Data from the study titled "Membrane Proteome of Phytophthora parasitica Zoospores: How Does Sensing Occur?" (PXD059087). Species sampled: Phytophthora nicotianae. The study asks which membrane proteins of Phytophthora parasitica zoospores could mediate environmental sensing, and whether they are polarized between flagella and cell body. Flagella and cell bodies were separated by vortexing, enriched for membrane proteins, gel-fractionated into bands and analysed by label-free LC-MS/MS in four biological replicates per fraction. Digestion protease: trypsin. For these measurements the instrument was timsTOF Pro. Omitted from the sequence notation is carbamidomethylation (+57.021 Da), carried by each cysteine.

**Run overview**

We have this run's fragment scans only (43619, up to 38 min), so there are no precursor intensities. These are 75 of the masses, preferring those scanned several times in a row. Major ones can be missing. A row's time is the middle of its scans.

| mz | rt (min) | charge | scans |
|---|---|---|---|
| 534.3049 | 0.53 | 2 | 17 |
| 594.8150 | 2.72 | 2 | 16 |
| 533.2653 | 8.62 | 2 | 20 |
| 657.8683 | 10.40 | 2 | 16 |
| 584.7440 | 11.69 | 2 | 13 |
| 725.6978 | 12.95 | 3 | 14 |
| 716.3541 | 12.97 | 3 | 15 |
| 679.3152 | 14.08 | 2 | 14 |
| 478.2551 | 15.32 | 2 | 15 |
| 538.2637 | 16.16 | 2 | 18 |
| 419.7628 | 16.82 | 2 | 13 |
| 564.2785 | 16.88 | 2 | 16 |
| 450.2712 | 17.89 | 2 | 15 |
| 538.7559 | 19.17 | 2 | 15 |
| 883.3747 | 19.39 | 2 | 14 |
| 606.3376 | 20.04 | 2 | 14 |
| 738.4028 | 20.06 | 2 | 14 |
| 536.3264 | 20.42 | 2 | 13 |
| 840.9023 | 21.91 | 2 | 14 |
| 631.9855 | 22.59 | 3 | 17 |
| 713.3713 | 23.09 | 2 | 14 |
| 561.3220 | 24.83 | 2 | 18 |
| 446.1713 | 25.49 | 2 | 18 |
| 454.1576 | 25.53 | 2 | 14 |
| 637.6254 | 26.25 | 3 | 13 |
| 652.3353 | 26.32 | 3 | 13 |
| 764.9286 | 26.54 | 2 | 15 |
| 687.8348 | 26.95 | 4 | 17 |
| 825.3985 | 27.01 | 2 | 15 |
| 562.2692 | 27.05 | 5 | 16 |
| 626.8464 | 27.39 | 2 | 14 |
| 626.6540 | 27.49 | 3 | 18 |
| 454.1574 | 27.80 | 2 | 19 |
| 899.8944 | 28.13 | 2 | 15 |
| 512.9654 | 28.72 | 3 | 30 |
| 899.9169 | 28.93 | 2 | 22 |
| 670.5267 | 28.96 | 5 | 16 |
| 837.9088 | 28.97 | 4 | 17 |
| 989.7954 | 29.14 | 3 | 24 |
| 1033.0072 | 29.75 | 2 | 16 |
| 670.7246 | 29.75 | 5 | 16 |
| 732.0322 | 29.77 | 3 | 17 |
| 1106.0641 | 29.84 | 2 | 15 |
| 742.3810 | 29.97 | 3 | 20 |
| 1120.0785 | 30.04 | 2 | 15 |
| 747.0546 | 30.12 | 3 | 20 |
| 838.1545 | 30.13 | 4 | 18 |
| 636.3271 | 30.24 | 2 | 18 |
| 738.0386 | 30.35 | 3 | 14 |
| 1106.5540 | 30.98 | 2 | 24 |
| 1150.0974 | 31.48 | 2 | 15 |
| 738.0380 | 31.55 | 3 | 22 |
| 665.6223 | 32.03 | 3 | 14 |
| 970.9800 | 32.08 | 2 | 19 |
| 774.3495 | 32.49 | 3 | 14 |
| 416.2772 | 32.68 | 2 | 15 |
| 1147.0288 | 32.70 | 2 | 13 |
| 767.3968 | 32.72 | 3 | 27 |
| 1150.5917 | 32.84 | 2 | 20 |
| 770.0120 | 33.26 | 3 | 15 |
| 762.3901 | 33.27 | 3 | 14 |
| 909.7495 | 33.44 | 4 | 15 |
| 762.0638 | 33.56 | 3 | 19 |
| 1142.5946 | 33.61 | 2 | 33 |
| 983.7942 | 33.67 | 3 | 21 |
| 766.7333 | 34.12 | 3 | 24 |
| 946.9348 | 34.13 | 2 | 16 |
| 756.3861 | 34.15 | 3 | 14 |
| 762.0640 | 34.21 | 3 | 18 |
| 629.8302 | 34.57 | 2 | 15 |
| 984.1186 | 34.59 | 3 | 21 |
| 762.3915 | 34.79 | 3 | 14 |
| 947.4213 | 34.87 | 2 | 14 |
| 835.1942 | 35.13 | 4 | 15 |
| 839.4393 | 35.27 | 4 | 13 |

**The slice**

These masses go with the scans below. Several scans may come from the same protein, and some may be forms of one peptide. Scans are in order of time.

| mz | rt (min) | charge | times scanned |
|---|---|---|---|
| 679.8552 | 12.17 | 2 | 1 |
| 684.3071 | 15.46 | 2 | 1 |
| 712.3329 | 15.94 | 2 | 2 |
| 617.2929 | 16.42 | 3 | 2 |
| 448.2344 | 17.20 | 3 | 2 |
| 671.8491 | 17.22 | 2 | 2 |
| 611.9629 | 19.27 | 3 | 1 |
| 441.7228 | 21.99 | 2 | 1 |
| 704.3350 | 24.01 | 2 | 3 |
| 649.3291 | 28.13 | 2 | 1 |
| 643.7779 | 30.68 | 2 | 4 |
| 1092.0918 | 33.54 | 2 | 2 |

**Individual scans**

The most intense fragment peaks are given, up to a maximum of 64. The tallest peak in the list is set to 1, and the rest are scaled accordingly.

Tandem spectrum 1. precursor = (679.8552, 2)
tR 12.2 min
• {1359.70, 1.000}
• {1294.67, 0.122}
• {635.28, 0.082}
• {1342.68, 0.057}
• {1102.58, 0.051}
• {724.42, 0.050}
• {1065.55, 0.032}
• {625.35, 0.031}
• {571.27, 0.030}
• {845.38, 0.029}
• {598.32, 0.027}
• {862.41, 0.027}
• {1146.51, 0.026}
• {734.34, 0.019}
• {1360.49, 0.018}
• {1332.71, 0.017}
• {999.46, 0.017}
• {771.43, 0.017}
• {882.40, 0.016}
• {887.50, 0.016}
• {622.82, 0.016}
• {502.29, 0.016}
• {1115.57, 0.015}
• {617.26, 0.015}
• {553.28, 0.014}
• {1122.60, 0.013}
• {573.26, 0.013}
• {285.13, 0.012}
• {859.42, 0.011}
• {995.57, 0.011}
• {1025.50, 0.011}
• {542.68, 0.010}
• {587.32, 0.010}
Candidate: VIFHQVPEDM[Oxidation]K
Est. probability: 90%
Other candidates: none close
Fragment matches:
y5+: 635.28
y6+: 734.34
y7+: 862.41
y8+: 999.46
y9+: 1146.51
b5+: 625.35
b6+: 724.42
b9+: 1065.55
y5-CH4SO+: 571.27
y5-H2O+: 617.26
y7-NH3+: 845.38

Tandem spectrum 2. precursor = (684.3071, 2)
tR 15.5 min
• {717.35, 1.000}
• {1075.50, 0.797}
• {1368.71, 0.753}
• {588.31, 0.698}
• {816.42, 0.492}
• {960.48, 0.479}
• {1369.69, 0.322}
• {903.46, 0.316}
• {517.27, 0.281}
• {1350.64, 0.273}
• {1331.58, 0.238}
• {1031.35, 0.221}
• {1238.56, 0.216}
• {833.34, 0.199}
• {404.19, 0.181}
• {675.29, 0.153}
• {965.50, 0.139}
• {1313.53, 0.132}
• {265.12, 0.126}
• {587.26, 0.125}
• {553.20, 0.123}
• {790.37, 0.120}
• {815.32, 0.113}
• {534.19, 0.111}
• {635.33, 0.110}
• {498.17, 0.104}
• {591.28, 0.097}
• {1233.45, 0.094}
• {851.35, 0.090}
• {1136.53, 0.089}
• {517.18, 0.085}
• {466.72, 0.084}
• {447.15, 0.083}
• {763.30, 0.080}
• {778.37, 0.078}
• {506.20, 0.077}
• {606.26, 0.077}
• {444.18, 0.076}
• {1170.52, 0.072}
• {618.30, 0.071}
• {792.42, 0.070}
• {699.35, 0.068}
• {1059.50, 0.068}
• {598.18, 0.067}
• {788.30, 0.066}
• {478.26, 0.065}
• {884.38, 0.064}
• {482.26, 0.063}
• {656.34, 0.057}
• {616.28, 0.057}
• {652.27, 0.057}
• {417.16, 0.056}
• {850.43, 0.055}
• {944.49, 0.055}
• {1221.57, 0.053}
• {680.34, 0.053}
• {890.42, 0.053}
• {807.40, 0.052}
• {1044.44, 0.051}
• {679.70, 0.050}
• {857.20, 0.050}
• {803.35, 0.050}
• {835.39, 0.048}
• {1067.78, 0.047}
Candidate: EYDGSVEAIDNR
Est. probability: 99%
Other candidates: none close
Fragment matches:
y3+: 404.19
y4+: 517.27
y5+: 588.31
y6+: 717.35
y7+: 816.42
y8+: 903.46
y9+: 960.48
y10+: 1075.50
y11+: 1238.56
b8+: 851.35
y6-H2O+: 699.35
b4-H2O+: 447.15
b5-H2O+: 534.19
b8-H2O+: 833.34
a2+: 265.12
p-H2O++: 675.29

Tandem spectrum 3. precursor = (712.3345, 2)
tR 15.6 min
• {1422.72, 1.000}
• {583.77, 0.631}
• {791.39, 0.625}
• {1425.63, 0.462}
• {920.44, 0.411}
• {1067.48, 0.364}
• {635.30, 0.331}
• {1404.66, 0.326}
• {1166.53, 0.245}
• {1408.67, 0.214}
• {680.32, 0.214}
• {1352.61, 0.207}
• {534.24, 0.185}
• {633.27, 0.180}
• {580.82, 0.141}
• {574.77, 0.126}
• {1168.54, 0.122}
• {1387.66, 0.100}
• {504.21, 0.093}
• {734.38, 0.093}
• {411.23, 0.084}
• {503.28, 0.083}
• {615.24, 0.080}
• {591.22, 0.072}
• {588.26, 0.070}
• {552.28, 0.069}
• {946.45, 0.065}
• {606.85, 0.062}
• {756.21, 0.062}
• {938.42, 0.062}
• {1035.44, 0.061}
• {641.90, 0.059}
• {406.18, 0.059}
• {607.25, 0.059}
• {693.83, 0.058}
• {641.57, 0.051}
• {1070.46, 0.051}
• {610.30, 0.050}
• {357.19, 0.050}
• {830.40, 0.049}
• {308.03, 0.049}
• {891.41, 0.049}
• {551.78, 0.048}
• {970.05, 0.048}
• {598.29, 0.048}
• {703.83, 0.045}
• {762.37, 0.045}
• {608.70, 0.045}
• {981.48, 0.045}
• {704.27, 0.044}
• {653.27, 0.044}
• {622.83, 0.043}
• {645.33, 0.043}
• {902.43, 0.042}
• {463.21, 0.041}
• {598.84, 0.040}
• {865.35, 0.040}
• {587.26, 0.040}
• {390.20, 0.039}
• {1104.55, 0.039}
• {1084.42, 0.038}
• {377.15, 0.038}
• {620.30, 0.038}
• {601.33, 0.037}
Candidate: AWVM[Oxidation]EGVTGSGEGK
Est. probability: 99%
Other candidates: none close
Fragment matches:
y4+: 390.20
y6+: 534.24
y7+: 635.30
y8+: 734.38
y9+: 791.39
y10+: 920.44
y11+: 1067.48
y12+: 1166.53
y12++: 583.77
y13+: 1352.61
b3+: 357.19
b5+: 633.27
y10-H2O+: 902.43
y12-H2O++: 574.77

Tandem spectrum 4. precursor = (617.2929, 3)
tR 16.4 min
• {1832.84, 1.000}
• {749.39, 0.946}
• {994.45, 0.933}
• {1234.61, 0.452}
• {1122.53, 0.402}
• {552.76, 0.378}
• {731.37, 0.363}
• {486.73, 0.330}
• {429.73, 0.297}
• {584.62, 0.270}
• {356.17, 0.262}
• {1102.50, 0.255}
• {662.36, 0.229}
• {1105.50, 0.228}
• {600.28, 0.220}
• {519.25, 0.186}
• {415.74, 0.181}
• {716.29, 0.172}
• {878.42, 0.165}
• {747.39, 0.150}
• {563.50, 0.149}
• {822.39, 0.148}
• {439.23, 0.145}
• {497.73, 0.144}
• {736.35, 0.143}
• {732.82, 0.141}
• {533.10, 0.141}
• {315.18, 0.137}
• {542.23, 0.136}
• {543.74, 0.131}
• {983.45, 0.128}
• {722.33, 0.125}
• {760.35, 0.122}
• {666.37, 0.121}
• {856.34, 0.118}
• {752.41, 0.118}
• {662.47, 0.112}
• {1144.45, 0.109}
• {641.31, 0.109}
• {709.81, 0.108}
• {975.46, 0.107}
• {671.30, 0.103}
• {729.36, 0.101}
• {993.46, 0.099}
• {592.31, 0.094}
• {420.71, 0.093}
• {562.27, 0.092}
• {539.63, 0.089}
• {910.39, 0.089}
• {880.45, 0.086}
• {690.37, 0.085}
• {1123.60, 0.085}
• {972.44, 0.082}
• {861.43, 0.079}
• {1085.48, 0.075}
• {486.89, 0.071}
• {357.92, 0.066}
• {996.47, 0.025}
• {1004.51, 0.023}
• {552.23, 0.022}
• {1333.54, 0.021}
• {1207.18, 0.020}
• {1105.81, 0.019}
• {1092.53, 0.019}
Candidate: M[Oxidation]LKPDGAQDESTEVWK
Est. probability: 90%
Other candidates: none close
Fragment matches:
y5+: 662.36
y6+: 749.39
y7+: 878.42
y8+: 993.46
b7+: 729.36
b9+: 972.44
b9++: 486.73
b13++: 709.81
y6-H2O+: 731.37
y8-H2O+: 975.46
y9-NH3++: 552.76
y13-H2O++: 722.33
b6-NH3+: 641.31
b7-H2O++: 356.17
b8-NH3++: 420.71

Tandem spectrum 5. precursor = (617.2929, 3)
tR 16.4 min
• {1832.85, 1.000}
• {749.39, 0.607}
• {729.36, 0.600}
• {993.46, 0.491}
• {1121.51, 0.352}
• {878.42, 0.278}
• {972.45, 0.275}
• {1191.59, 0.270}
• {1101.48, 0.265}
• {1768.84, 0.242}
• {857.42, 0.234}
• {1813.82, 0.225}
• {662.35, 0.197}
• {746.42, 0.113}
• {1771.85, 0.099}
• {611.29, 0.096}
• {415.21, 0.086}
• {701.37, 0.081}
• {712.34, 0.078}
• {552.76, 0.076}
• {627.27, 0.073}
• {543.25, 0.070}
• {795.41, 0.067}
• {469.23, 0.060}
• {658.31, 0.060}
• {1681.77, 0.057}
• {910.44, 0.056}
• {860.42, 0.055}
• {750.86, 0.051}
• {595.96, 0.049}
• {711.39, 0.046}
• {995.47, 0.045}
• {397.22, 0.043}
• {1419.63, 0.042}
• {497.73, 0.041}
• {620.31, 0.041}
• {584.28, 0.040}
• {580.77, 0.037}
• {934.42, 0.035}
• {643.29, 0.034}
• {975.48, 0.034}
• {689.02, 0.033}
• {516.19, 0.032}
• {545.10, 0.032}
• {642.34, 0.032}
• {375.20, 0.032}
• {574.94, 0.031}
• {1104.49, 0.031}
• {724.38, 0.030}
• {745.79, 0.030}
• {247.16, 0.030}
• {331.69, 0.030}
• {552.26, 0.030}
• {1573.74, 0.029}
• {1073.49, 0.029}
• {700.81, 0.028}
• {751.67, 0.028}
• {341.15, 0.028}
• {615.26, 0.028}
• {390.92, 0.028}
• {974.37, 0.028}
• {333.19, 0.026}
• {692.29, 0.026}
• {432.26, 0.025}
The same precursor as scan 4 and at about the same time. Recurring here: scan 4's b7+, b9+, y5+, y6+, y7+ and y8+.
Candidate: M[Oxidation]LKPDGAQDESTEVWK
Est. probability: 99%
Other candidates: none close
Fragment matches:
y2+: 333.19
y3+: 432.26
y5+: 662.35
y6+: 749.39
y6++: 375.20
y7+: 878.42
y8+: 993.46
y9+: 1121.51
b6+: 658.31
b7+: 729.36
b8+: 857.42
b9+: 972.45
b10+: 1101.48
y7-H2O+: 860.42
y9-NH3+: 1104.49
y9-H2O++: 552.26
b5-NH3+: 584.28
b7-NH3+: 712.34
b13-H2O++: 700.81
a7+: 701.37
a10+: 1073.49
p-CH4SO+++: 595.96
p-H2O+++: 611.29
int(PDGA): 341.15

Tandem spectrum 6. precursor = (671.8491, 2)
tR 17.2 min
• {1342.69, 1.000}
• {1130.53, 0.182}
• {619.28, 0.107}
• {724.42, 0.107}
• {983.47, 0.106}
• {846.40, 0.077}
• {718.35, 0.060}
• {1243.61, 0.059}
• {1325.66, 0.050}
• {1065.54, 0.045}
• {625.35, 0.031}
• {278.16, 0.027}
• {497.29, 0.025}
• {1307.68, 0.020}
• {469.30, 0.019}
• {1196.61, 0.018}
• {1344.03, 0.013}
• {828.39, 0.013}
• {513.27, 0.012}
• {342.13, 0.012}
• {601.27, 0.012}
Compared with scan 1, the neutral mass is about 16.01 Da lighter. Recurring here: that scan's b5+, b6+ and b9+. Moved by the same mass: scan 1's y5+ to 619.28, y7+ to 846.40, y8+ to 983.47.
Candidate: VIFHQVPEDMK
Est. probability: 99%
Other candidates: none close
Fragment matches:
y5+: 619.28
y6+: 718.35
y7+: 846.40
y8+: 983.47
y9+: 1130.53
y10+: 1243.61
b4+: 497.29
b5+: 625.35
b6+: 724.42
b9+: 1065.54
y5-H2O+: 601.27
y7-H2O+: 828.39
p+: 1342.69
int(PED): 342.13

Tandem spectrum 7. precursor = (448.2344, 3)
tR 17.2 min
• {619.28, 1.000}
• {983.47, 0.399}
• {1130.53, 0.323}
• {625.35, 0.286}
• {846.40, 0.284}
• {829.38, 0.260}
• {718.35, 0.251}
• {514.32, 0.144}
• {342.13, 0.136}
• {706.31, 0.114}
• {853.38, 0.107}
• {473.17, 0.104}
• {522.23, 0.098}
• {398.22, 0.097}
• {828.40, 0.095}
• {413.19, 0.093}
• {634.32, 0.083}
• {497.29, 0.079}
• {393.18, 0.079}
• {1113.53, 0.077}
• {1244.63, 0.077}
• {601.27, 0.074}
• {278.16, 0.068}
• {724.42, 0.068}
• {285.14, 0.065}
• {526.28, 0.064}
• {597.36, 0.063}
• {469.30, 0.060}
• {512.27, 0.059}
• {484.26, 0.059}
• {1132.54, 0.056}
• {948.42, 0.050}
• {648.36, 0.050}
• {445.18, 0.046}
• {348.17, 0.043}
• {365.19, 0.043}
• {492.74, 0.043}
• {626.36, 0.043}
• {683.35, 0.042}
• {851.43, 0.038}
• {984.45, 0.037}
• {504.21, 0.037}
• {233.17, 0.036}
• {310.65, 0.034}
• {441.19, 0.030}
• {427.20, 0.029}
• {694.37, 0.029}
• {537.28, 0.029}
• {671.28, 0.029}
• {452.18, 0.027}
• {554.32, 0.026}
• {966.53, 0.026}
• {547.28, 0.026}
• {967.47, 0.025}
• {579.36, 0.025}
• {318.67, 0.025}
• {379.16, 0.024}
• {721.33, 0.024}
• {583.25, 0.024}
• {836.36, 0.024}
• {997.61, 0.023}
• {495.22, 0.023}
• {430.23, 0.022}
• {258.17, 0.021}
Same neutral mass as scan 6, in a different charge state and at about the same time. Shared peaks include that scan's b4+, b5+, b6+, y5+, y6+, y7+, y8+ and y9+.
Candidate: VIFHQVPEDMK
Est. probability: 99%
Other candidates: none close
Fragment matches:
y2+: 278.16
y3+: 393.18
y4+: 522.23
y5+: 619.28
y6+: 718.35
y7+: 846.40
y8+: 983.47
y9+: 1130.53
b4+: 497.29
b5+: 625.35
b6+: 724.42
y4-H2O+: 504.21
y5-H2O+: 601.27
y7-H2O+: 828.40
y7-NH3+: 829.38
y9-NH3+: 1113.53
a4+: 469.30
a5+: 597.36
int(FH): 285.14
int(PED): 342.13
int(HQV): 365.19
int(IFH): 398.22
int(PEDM): 473.17
int(FHQV): 512.27
int(IFHQ): 526.28

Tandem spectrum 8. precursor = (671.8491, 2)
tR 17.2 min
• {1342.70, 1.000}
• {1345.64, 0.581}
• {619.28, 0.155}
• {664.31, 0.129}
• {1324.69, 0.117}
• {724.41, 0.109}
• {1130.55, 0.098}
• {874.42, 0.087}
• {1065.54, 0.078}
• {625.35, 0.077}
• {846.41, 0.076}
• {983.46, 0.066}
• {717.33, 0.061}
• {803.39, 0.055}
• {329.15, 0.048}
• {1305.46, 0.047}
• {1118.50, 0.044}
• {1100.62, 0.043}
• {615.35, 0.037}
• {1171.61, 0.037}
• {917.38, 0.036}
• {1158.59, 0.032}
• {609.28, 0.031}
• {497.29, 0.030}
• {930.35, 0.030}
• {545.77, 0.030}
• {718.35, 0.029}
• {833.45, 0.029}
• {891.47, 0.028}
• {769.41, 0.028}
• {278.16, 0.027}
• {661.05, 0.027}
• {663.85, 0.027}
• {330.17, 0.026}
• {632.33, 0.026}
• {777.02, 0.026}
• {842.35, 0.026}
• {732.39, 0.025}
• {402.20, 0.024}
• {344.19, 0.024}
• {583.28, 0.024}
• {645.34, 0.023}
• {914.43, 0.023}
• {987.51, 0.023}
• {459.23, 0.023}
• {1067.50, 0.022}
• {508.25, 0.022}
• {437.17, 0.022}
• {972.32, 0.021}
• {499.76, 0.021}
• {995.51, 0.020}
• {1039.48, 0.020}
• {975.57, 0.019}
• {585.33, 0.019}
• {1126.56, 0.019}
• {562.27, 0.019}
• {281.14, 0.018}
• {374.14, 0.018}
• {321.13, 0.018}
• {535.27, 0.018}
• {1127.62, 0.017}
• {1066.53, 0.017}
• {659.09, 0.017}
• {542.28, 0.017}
Same precursor as scan 6 and at about the same time. Shared peaks include scan 6's b5+, b6+, b9+, y5+, y6+, y7+, y8+ and y9+.
Candidate: VIFHQVPEDMK
Est. probability: 99%
Other candidates: none close
Fragment matches:
y2+: 278.16
y5+: 619.28
y6+: 718.35
y7+: 846.41
y8+: 983.46
y9+: 1130.55
b4+: 497.29
b5+: 625.35
b6+: 724.41
b9+: 1065.54
p+: 1342.70

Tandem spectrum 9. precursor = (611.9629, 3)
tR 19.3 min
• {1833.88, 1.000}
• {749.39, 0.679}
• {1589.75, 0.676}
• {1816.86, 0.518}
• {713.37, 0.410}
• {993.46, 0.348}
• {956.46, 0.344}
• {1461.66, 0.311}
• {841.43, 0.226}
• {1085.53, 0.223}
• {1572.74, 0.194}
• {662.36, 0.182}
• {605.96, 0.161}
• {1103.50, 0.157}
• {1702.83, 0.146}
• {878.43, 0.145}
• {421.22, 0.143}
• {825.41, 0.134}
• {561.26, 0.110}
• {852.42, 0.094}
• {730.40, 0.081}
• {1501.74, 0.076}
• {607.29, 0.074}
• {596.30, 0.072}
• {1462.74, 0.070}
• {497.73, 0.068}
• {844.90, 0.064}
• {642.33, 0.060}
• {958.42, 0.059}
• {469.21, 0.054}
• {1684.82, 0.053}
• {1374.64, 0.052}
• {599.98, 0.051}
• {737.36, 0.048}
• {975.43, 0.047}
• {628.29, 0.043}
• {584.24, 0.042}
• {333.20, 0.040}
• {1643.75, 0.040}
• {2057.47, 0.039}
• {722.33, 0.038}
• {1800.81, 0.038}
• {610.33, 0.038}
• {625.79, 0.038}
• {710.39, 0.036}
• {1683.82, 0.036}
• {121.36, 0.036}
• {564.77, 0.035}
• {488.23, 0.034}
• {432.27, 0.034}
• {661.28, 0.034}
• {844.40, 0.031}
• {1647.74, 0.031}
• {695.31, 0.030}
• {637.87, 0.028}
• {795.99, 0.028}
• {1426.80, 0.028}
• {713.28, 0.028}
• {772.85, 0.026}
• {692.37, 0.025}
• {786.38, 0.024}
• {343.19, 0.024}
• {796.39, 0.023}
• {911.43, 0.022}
Against scan 4, this peptide measures about 15.99 Da lighter. Shared peaks include that scan's y5+, y6+, y7+ and y8+. Shifted by that mass: scan 4's b7+ to 713.37, b9+ to 956.46.
Candidate: MLKPDGAQDESTEVWK
Est. probability: 99%
Other candidates: none close
Fragment matches:
y2+: 333.20
y3+: 432.27
y5+: 662.36
y6+: 749.39
y7+: 878.43
y8+: 993.46
y9++: 561.26
y13+: 1461.66
y14+: 1589.75
y15+: 1702.83
b6+: 642.33
b7+: 713.37
b8+: 841.43
b8++: 421.22
b9+: 956.46
b15++: 844.40
y8-H2O+: 975.43
y8-H2O++: 488.23
y9-H2O+: 1103.50
y13-H2O++: 722.33
y14-NH3+: 1572.74
y14-H2O++: 786.38
y15-H2O+: 1684.82
b12-H2O++: 628.29
p-H2O+++: 605.96
p+: 1833.88
int(PDGAQ): 469.21

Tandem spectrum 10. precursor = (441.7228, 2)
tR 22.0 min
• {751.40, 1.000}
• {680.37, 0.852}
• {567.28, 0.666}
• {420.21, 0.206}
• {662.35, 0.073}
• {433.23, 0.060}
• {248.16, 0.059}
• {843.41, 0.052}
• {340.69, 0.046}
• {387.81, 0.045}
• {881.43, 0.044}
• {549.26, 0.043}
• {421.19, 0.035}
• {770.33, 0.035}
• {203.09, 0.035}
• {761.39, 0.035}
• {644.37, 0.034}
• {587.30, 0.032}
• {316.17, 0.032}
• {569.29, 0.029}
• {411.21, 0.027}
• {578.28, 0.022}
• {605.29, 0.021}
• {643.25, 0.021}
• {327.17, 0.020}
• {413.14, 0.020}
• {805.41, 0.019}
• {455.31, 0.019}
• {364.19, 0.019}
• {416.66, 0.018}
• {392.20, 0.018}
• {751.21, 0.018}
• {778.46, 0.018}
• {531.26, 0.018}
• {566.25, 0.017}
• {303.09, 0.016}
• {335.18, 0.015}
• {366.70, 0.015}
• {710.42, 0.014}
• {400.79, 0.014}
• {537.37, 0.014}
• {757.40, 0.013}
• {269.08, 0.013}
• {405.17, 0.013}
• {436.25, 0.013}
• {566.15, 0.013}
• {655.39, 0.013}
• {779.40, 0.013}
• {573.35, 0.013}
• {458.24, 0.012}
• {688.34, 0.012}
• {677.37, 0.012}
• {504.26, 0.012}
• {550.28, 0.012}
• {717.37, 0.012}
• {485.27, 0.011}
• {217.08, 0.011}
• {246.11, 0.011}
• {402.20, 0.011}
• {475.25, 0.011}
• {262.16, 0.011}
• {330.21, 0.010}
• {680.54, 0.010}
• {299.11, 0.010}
Candidate: MALFGDTK
Est. probability: 99%
Other candidates: none close
Fragment matches:
y2+: 248.16
y4+: 420.21
y5+: 567.28
y6+: 680.37
y6++: 340.69
y7+: 751.40
b3+: 316.17
y4-H2O+: 402.20
y6-H2O+: 662.35
int(DT): 217.08

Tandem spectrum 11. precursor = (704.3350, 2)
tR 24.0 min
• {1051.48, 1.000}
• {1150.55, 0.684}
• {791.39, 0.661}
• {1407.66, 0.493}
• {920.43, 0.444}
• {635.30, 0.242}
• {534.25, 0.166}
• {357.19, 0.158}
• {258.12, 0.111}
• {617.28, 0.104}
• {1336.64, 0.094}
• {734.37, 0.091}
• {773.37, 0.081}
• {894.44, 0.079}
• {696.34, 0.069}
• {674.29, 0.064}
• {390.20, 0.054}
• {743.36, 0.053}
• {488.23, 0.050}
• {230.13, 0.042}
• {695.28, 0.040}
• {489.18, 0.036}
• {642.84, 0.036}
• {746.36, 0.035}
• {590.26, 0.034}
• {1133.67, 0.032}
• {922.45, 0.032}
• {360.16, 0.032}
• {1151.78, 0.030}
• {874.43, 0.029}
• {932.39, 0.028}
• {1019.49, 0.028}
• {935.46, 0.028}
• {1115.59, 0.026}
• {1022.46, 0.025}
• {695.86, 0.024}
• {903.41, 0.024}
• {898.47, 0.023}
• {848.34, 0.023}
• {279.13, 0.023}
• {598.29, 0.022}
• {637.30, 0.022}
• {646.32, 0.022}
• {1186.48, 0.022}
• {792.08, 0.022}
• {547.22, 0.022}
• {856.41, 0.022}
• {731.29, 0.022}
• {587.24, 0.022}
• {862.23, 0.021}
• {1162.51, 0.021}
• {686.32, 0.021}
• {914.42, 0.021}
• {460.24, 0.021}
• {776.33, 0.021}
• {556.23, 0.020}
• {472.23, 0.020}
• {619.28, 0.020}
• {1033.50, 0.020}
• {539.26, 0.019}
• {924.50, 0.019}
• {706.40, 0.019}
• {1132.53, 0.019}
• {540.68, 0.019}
Against scan 3, the neutral mass is about 16.00 Da lighter. The peaks in common include scan 3's b3+, y4+, y6+, y7+, y8+, y9+ and y10+. Shifted by that mass: scan 3's b5+ to 617.28, y11+ to 1051.48, y12+ to 1150.55.
Candidate: AWVMEGVTGSGEGK
Est. probability: 99%
Other candidates: none close
Fragment matches:
y4+: 390.20
y6+: 534.25
y7+: 635.30
y8+: 734.37
y9+: 791.39
y10+: 920.43
y11+: 1051.48
y12+: 1150.55
y13+: 1336.64
b2+: 258.12
b3+: 357.19
b4+: 488.23
b5+: 617.28
b6+: 674.29
b7+: 773.37
b8+: 874.43
y10-NH3+: 903.41
y12-H2O+: 1132.53
b8-H2O+: 856.41
a2+: 230.13
a4+: 460.24
p+: 1407.66
int(VME): 360.16

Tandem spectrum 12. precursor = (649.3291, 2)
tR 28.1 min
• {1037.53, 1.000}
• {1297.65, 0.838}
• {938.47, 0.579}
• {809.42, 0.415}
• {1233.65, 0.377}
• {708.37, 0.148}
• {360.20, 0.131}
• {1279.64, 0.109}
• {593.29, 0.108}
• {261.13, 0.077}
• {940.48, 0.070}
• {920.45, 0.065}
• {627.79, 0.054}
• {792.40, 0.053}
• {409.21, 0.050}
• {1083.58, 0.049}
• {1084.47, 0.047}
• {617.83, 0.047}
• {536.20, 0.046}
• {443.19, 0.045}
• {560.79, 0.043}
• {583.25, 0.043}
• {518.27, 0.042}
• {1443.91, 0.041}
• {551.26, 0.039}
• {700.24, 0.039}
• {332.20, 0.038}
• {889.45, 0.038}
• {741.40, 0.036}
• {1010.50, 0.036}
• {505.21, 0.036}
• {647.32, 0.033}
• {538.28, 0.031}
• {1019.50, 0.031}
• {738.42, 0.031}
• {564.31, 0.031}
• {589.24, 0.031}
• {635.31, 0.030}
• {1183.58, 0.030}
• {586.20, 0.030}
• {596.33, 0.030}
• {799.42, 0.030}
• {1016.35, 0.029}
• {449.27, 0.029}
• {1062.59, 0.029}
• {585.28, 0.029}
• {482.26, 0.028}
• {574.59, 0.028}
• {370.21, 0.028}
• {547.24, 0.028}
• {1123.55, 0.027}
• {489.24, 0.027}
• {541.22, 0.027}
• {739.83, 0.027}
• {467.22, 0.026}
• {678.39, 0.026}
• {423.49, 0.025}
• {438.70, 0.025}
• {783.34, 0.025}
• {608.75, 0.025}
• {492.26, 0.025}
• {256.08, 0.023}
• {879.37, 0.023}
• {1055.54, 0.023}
Candidate: LM[Oxidation]VETGLESFR
Est. probability: 99%
Other candidates: none close
Fragment matches:
y3+: 409.21
y6+: 708.37
y7+: 809.42
y8+: 938.47
y9+: 1037.53
b2+: 261.13
b3+: 360.20
b4+: 489.24
b6+: 647.32
b8+: 889.45
b10+: 1123.55
y7-NH3+: 792.40
y8-H2O+: 920.45
y9-H2O+: 1019.50
a3+: 332.20

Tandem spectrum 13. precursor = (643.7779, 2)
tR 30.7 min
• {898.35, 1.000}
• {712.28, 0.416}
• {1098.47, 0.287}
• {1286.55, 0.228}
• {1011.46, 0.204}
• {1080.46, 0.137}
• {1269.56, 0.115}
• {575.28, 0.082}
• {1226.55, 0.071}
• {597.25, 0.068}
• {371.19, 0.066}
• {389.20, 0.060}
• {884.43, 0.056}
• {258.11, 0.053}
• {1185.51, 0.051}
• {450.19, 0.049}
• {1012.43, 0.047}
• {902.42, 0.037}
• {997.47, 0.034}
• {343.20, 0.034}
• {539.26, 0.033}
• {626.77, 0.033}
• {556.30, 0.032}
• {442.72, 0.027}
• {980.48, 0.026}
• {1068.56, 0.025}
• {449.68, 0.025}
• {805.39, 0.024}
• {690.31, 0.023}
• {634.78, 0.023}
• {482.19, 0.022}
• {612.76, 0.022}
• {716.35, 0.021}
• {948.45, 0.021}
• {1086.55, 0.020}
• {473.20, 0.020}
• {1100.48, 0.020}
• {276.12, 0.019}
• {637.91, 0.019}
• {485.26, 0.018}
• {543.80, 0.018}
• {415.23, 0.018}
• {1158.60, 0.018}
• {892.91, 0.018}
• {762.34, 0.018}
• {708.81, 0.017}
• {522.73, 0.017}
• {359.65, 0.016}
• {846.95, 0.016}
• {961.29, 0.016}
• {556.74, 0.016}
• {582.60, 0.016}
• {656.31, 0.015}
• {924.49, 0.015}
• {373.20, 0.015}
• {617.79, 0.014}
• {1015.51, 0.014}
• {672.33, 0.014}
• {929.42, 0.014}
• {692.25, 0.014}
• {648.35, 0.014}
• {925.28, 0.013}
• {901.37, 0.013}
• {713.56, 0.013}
Candidate: TSSIWDDFCR
Est. probability: 99%
Other candidates: none close
Fragment matches:
y4+: 597.25
y5+: 712.28
y6+: 898.35
y6++: 449.68
y8+: 1098.47
y9+: 1185.51
b3+: 276.12
b4+: 389.20
b5+: 575.28
b6+: 690.31
y8-H2O+: 1080.46
b3-H2O+: 258.11
b4-H2O+: 371.19
p+: 1286.55

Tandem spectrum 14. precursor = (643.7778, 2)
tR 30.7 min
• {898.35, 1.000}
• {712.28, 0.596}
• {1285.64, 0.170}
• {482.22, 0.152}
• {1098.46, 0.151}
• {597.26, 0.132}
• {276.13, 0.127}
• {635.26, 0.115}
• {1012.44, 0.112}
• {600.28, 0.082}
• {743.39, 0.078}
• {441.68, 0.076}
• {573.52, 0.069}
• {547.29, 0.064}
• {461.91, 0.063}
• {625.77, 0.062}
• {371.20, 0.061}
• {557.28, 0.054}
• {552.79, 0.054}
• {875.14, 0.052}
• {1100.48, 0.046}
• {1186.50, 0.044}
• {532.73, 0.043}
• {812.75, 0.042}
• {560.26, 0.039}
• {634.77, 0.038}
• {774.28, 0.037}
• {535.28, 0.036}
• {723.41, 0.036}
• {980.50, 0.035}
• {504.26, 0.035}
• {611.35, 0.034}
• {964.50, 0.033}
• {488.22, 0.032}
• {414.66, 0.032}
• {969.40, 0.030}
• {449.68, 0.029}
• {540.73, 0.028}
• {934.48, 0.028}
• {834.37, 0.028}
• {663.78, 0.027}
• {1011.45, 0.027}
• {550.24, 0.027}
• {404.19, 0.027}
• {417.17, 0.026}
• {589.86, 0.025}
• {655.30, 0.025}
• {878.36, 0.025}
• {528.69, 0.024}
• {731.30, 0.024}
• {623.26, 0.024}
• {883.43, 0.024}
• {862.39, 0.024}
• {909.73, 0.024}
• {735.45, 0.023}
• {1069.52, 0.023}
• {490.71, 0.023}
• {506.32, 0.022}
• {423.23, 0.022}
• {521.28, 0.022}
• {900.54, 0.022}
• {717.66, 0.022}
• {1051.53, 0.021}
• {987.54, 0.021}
The same precursor as scan 13 and at about the same time. The peaks in common include that scan's y4+, y5+, y6+, y6++ and y8+.
Candidate: TSSIWDDFCR
Est. probability: 99%
Other candidates: none close
Fragment matches:
y3+: 482.22
y4+: 597.26
y5+: 712.28
y6+: 898.35
y6++: 449.68
y7+: 1011.45
y8+: 1098.46
y8-H2O++: 540.73
b5-H2O+: 557.28
p-H2O++: 634.77
p-NH3++: 635.26

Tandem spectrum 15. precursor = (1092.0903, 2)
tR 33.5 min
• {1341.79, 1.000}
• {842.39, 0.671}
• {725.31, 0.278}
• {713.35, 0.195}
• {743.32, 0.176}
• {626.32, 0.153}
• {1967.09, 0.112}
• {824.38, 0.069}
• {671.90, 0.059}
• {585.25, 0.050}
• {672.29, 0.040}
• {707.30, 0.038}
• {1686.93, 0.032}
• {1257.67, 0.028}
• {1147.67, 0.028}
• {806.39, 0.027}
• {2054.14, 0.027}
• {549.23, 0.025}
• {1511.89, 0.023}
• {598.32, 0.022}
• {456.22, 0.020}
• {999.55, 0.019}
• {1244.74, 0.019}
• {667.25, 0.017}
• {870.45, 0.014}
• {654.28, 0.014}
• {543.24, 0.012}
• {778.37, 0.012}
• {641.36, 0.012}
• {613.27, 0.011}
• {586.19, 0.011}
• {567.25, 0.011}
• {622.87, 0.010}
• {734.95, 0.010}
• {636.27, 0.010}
Candidate: [Acetyl]-SSPPSSSAVPPPPAPVTLEPVK
Est. probability: 90%
Other candidates: none close
Fragment matches:
y11+: 1147.67
y12+: 1244.74
y12++: 622.87
y13+: 1341.79
y15+: 1511.89
y20+: 1967.09
y21+: 2054.14
b6+: 585.25
b7+: 672.29
b8+: 743.32
b9+: 842.39
b6-H2O+: 567.25
b7-H2O+: 654.28
b8-H2O+: 725.31
b9-H2O+: 824.38

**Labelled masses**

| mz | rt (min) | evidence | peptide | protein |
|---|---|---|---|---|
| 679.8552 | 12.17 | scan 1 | VIFHQVPEDM[Oxidation]K | GB1/RHD3-type G domain-containing protein (W2HQN5) |
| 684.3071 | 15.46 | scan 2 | EYDGSVEAIDNR | GB1/RHD3-type G domain-containing protein (W2HQN5) |
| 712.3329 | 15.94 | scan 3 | AWVM[Oxidation]EGVTGSGEGK | GB1/RHD3-type G domain-containing protein (W2HQN5) |
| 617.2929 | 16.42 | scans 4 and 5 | M[Oxidation]LKPDGAQDESTEVWK | GB1/RHD3-type G domain-containing protein (W2HQN5) |
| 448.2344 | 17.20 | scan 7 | VIFHQVPEDMK | GB1/RHD3-type G domain-containing protein (W2HQN5) |
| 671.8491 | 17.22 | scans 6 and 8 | VIFHQVPEDMK | GB1/RHD3-type G domain-containing protein (W2HQN5) |
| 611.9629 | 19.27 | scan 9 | MLKPDGAQDESTEVWK | GB1/RHD3-type G domain-containing protein (W2HQN5) |
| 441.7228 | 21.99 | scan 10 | MALFGDTK | GB1/RHD3-type G domain-containing protein (W2HQN5) |
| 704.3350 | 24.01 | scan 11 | AWVMEGVTGSGEGK | GB1/RHD3-type G domain-containing protein (W2HQN5) |
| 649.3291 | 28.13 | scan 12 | LM[Oxidation]VETGLESFR | Beta-glucosidase 32 (A0A0W8DZW4) |
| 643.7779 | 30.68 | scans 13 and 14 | TSSIWDDFCR | Beta-glucosidase 32 (A0A0W8DZW4) |
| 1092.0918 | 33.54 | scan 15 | [Acetyl]-SSPPSSSAVPPPPAPVTLEPVK | GB1/RHD3-type G domain-containing protein (W2HQN5) |

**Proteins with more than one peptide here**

- Scans 1, 2, 3, 4, 5, 6, 7, 8, 9, 10, 11 and 15: 6 peptides of GB1/RHD3-type G domain-containing protein (L915_00589, W2HQN5). These scans cover residues 2-23, 50-60, 93-122, 227-234 and 362-373 of its 620 residues.
- Scans 12, 13 and 14: 2 peptides of Beta-glucosidase 32 (AM587_10010617, A0A0W8DZW4). These scans cover residues 54-63 and 87-97 of its 571 residues.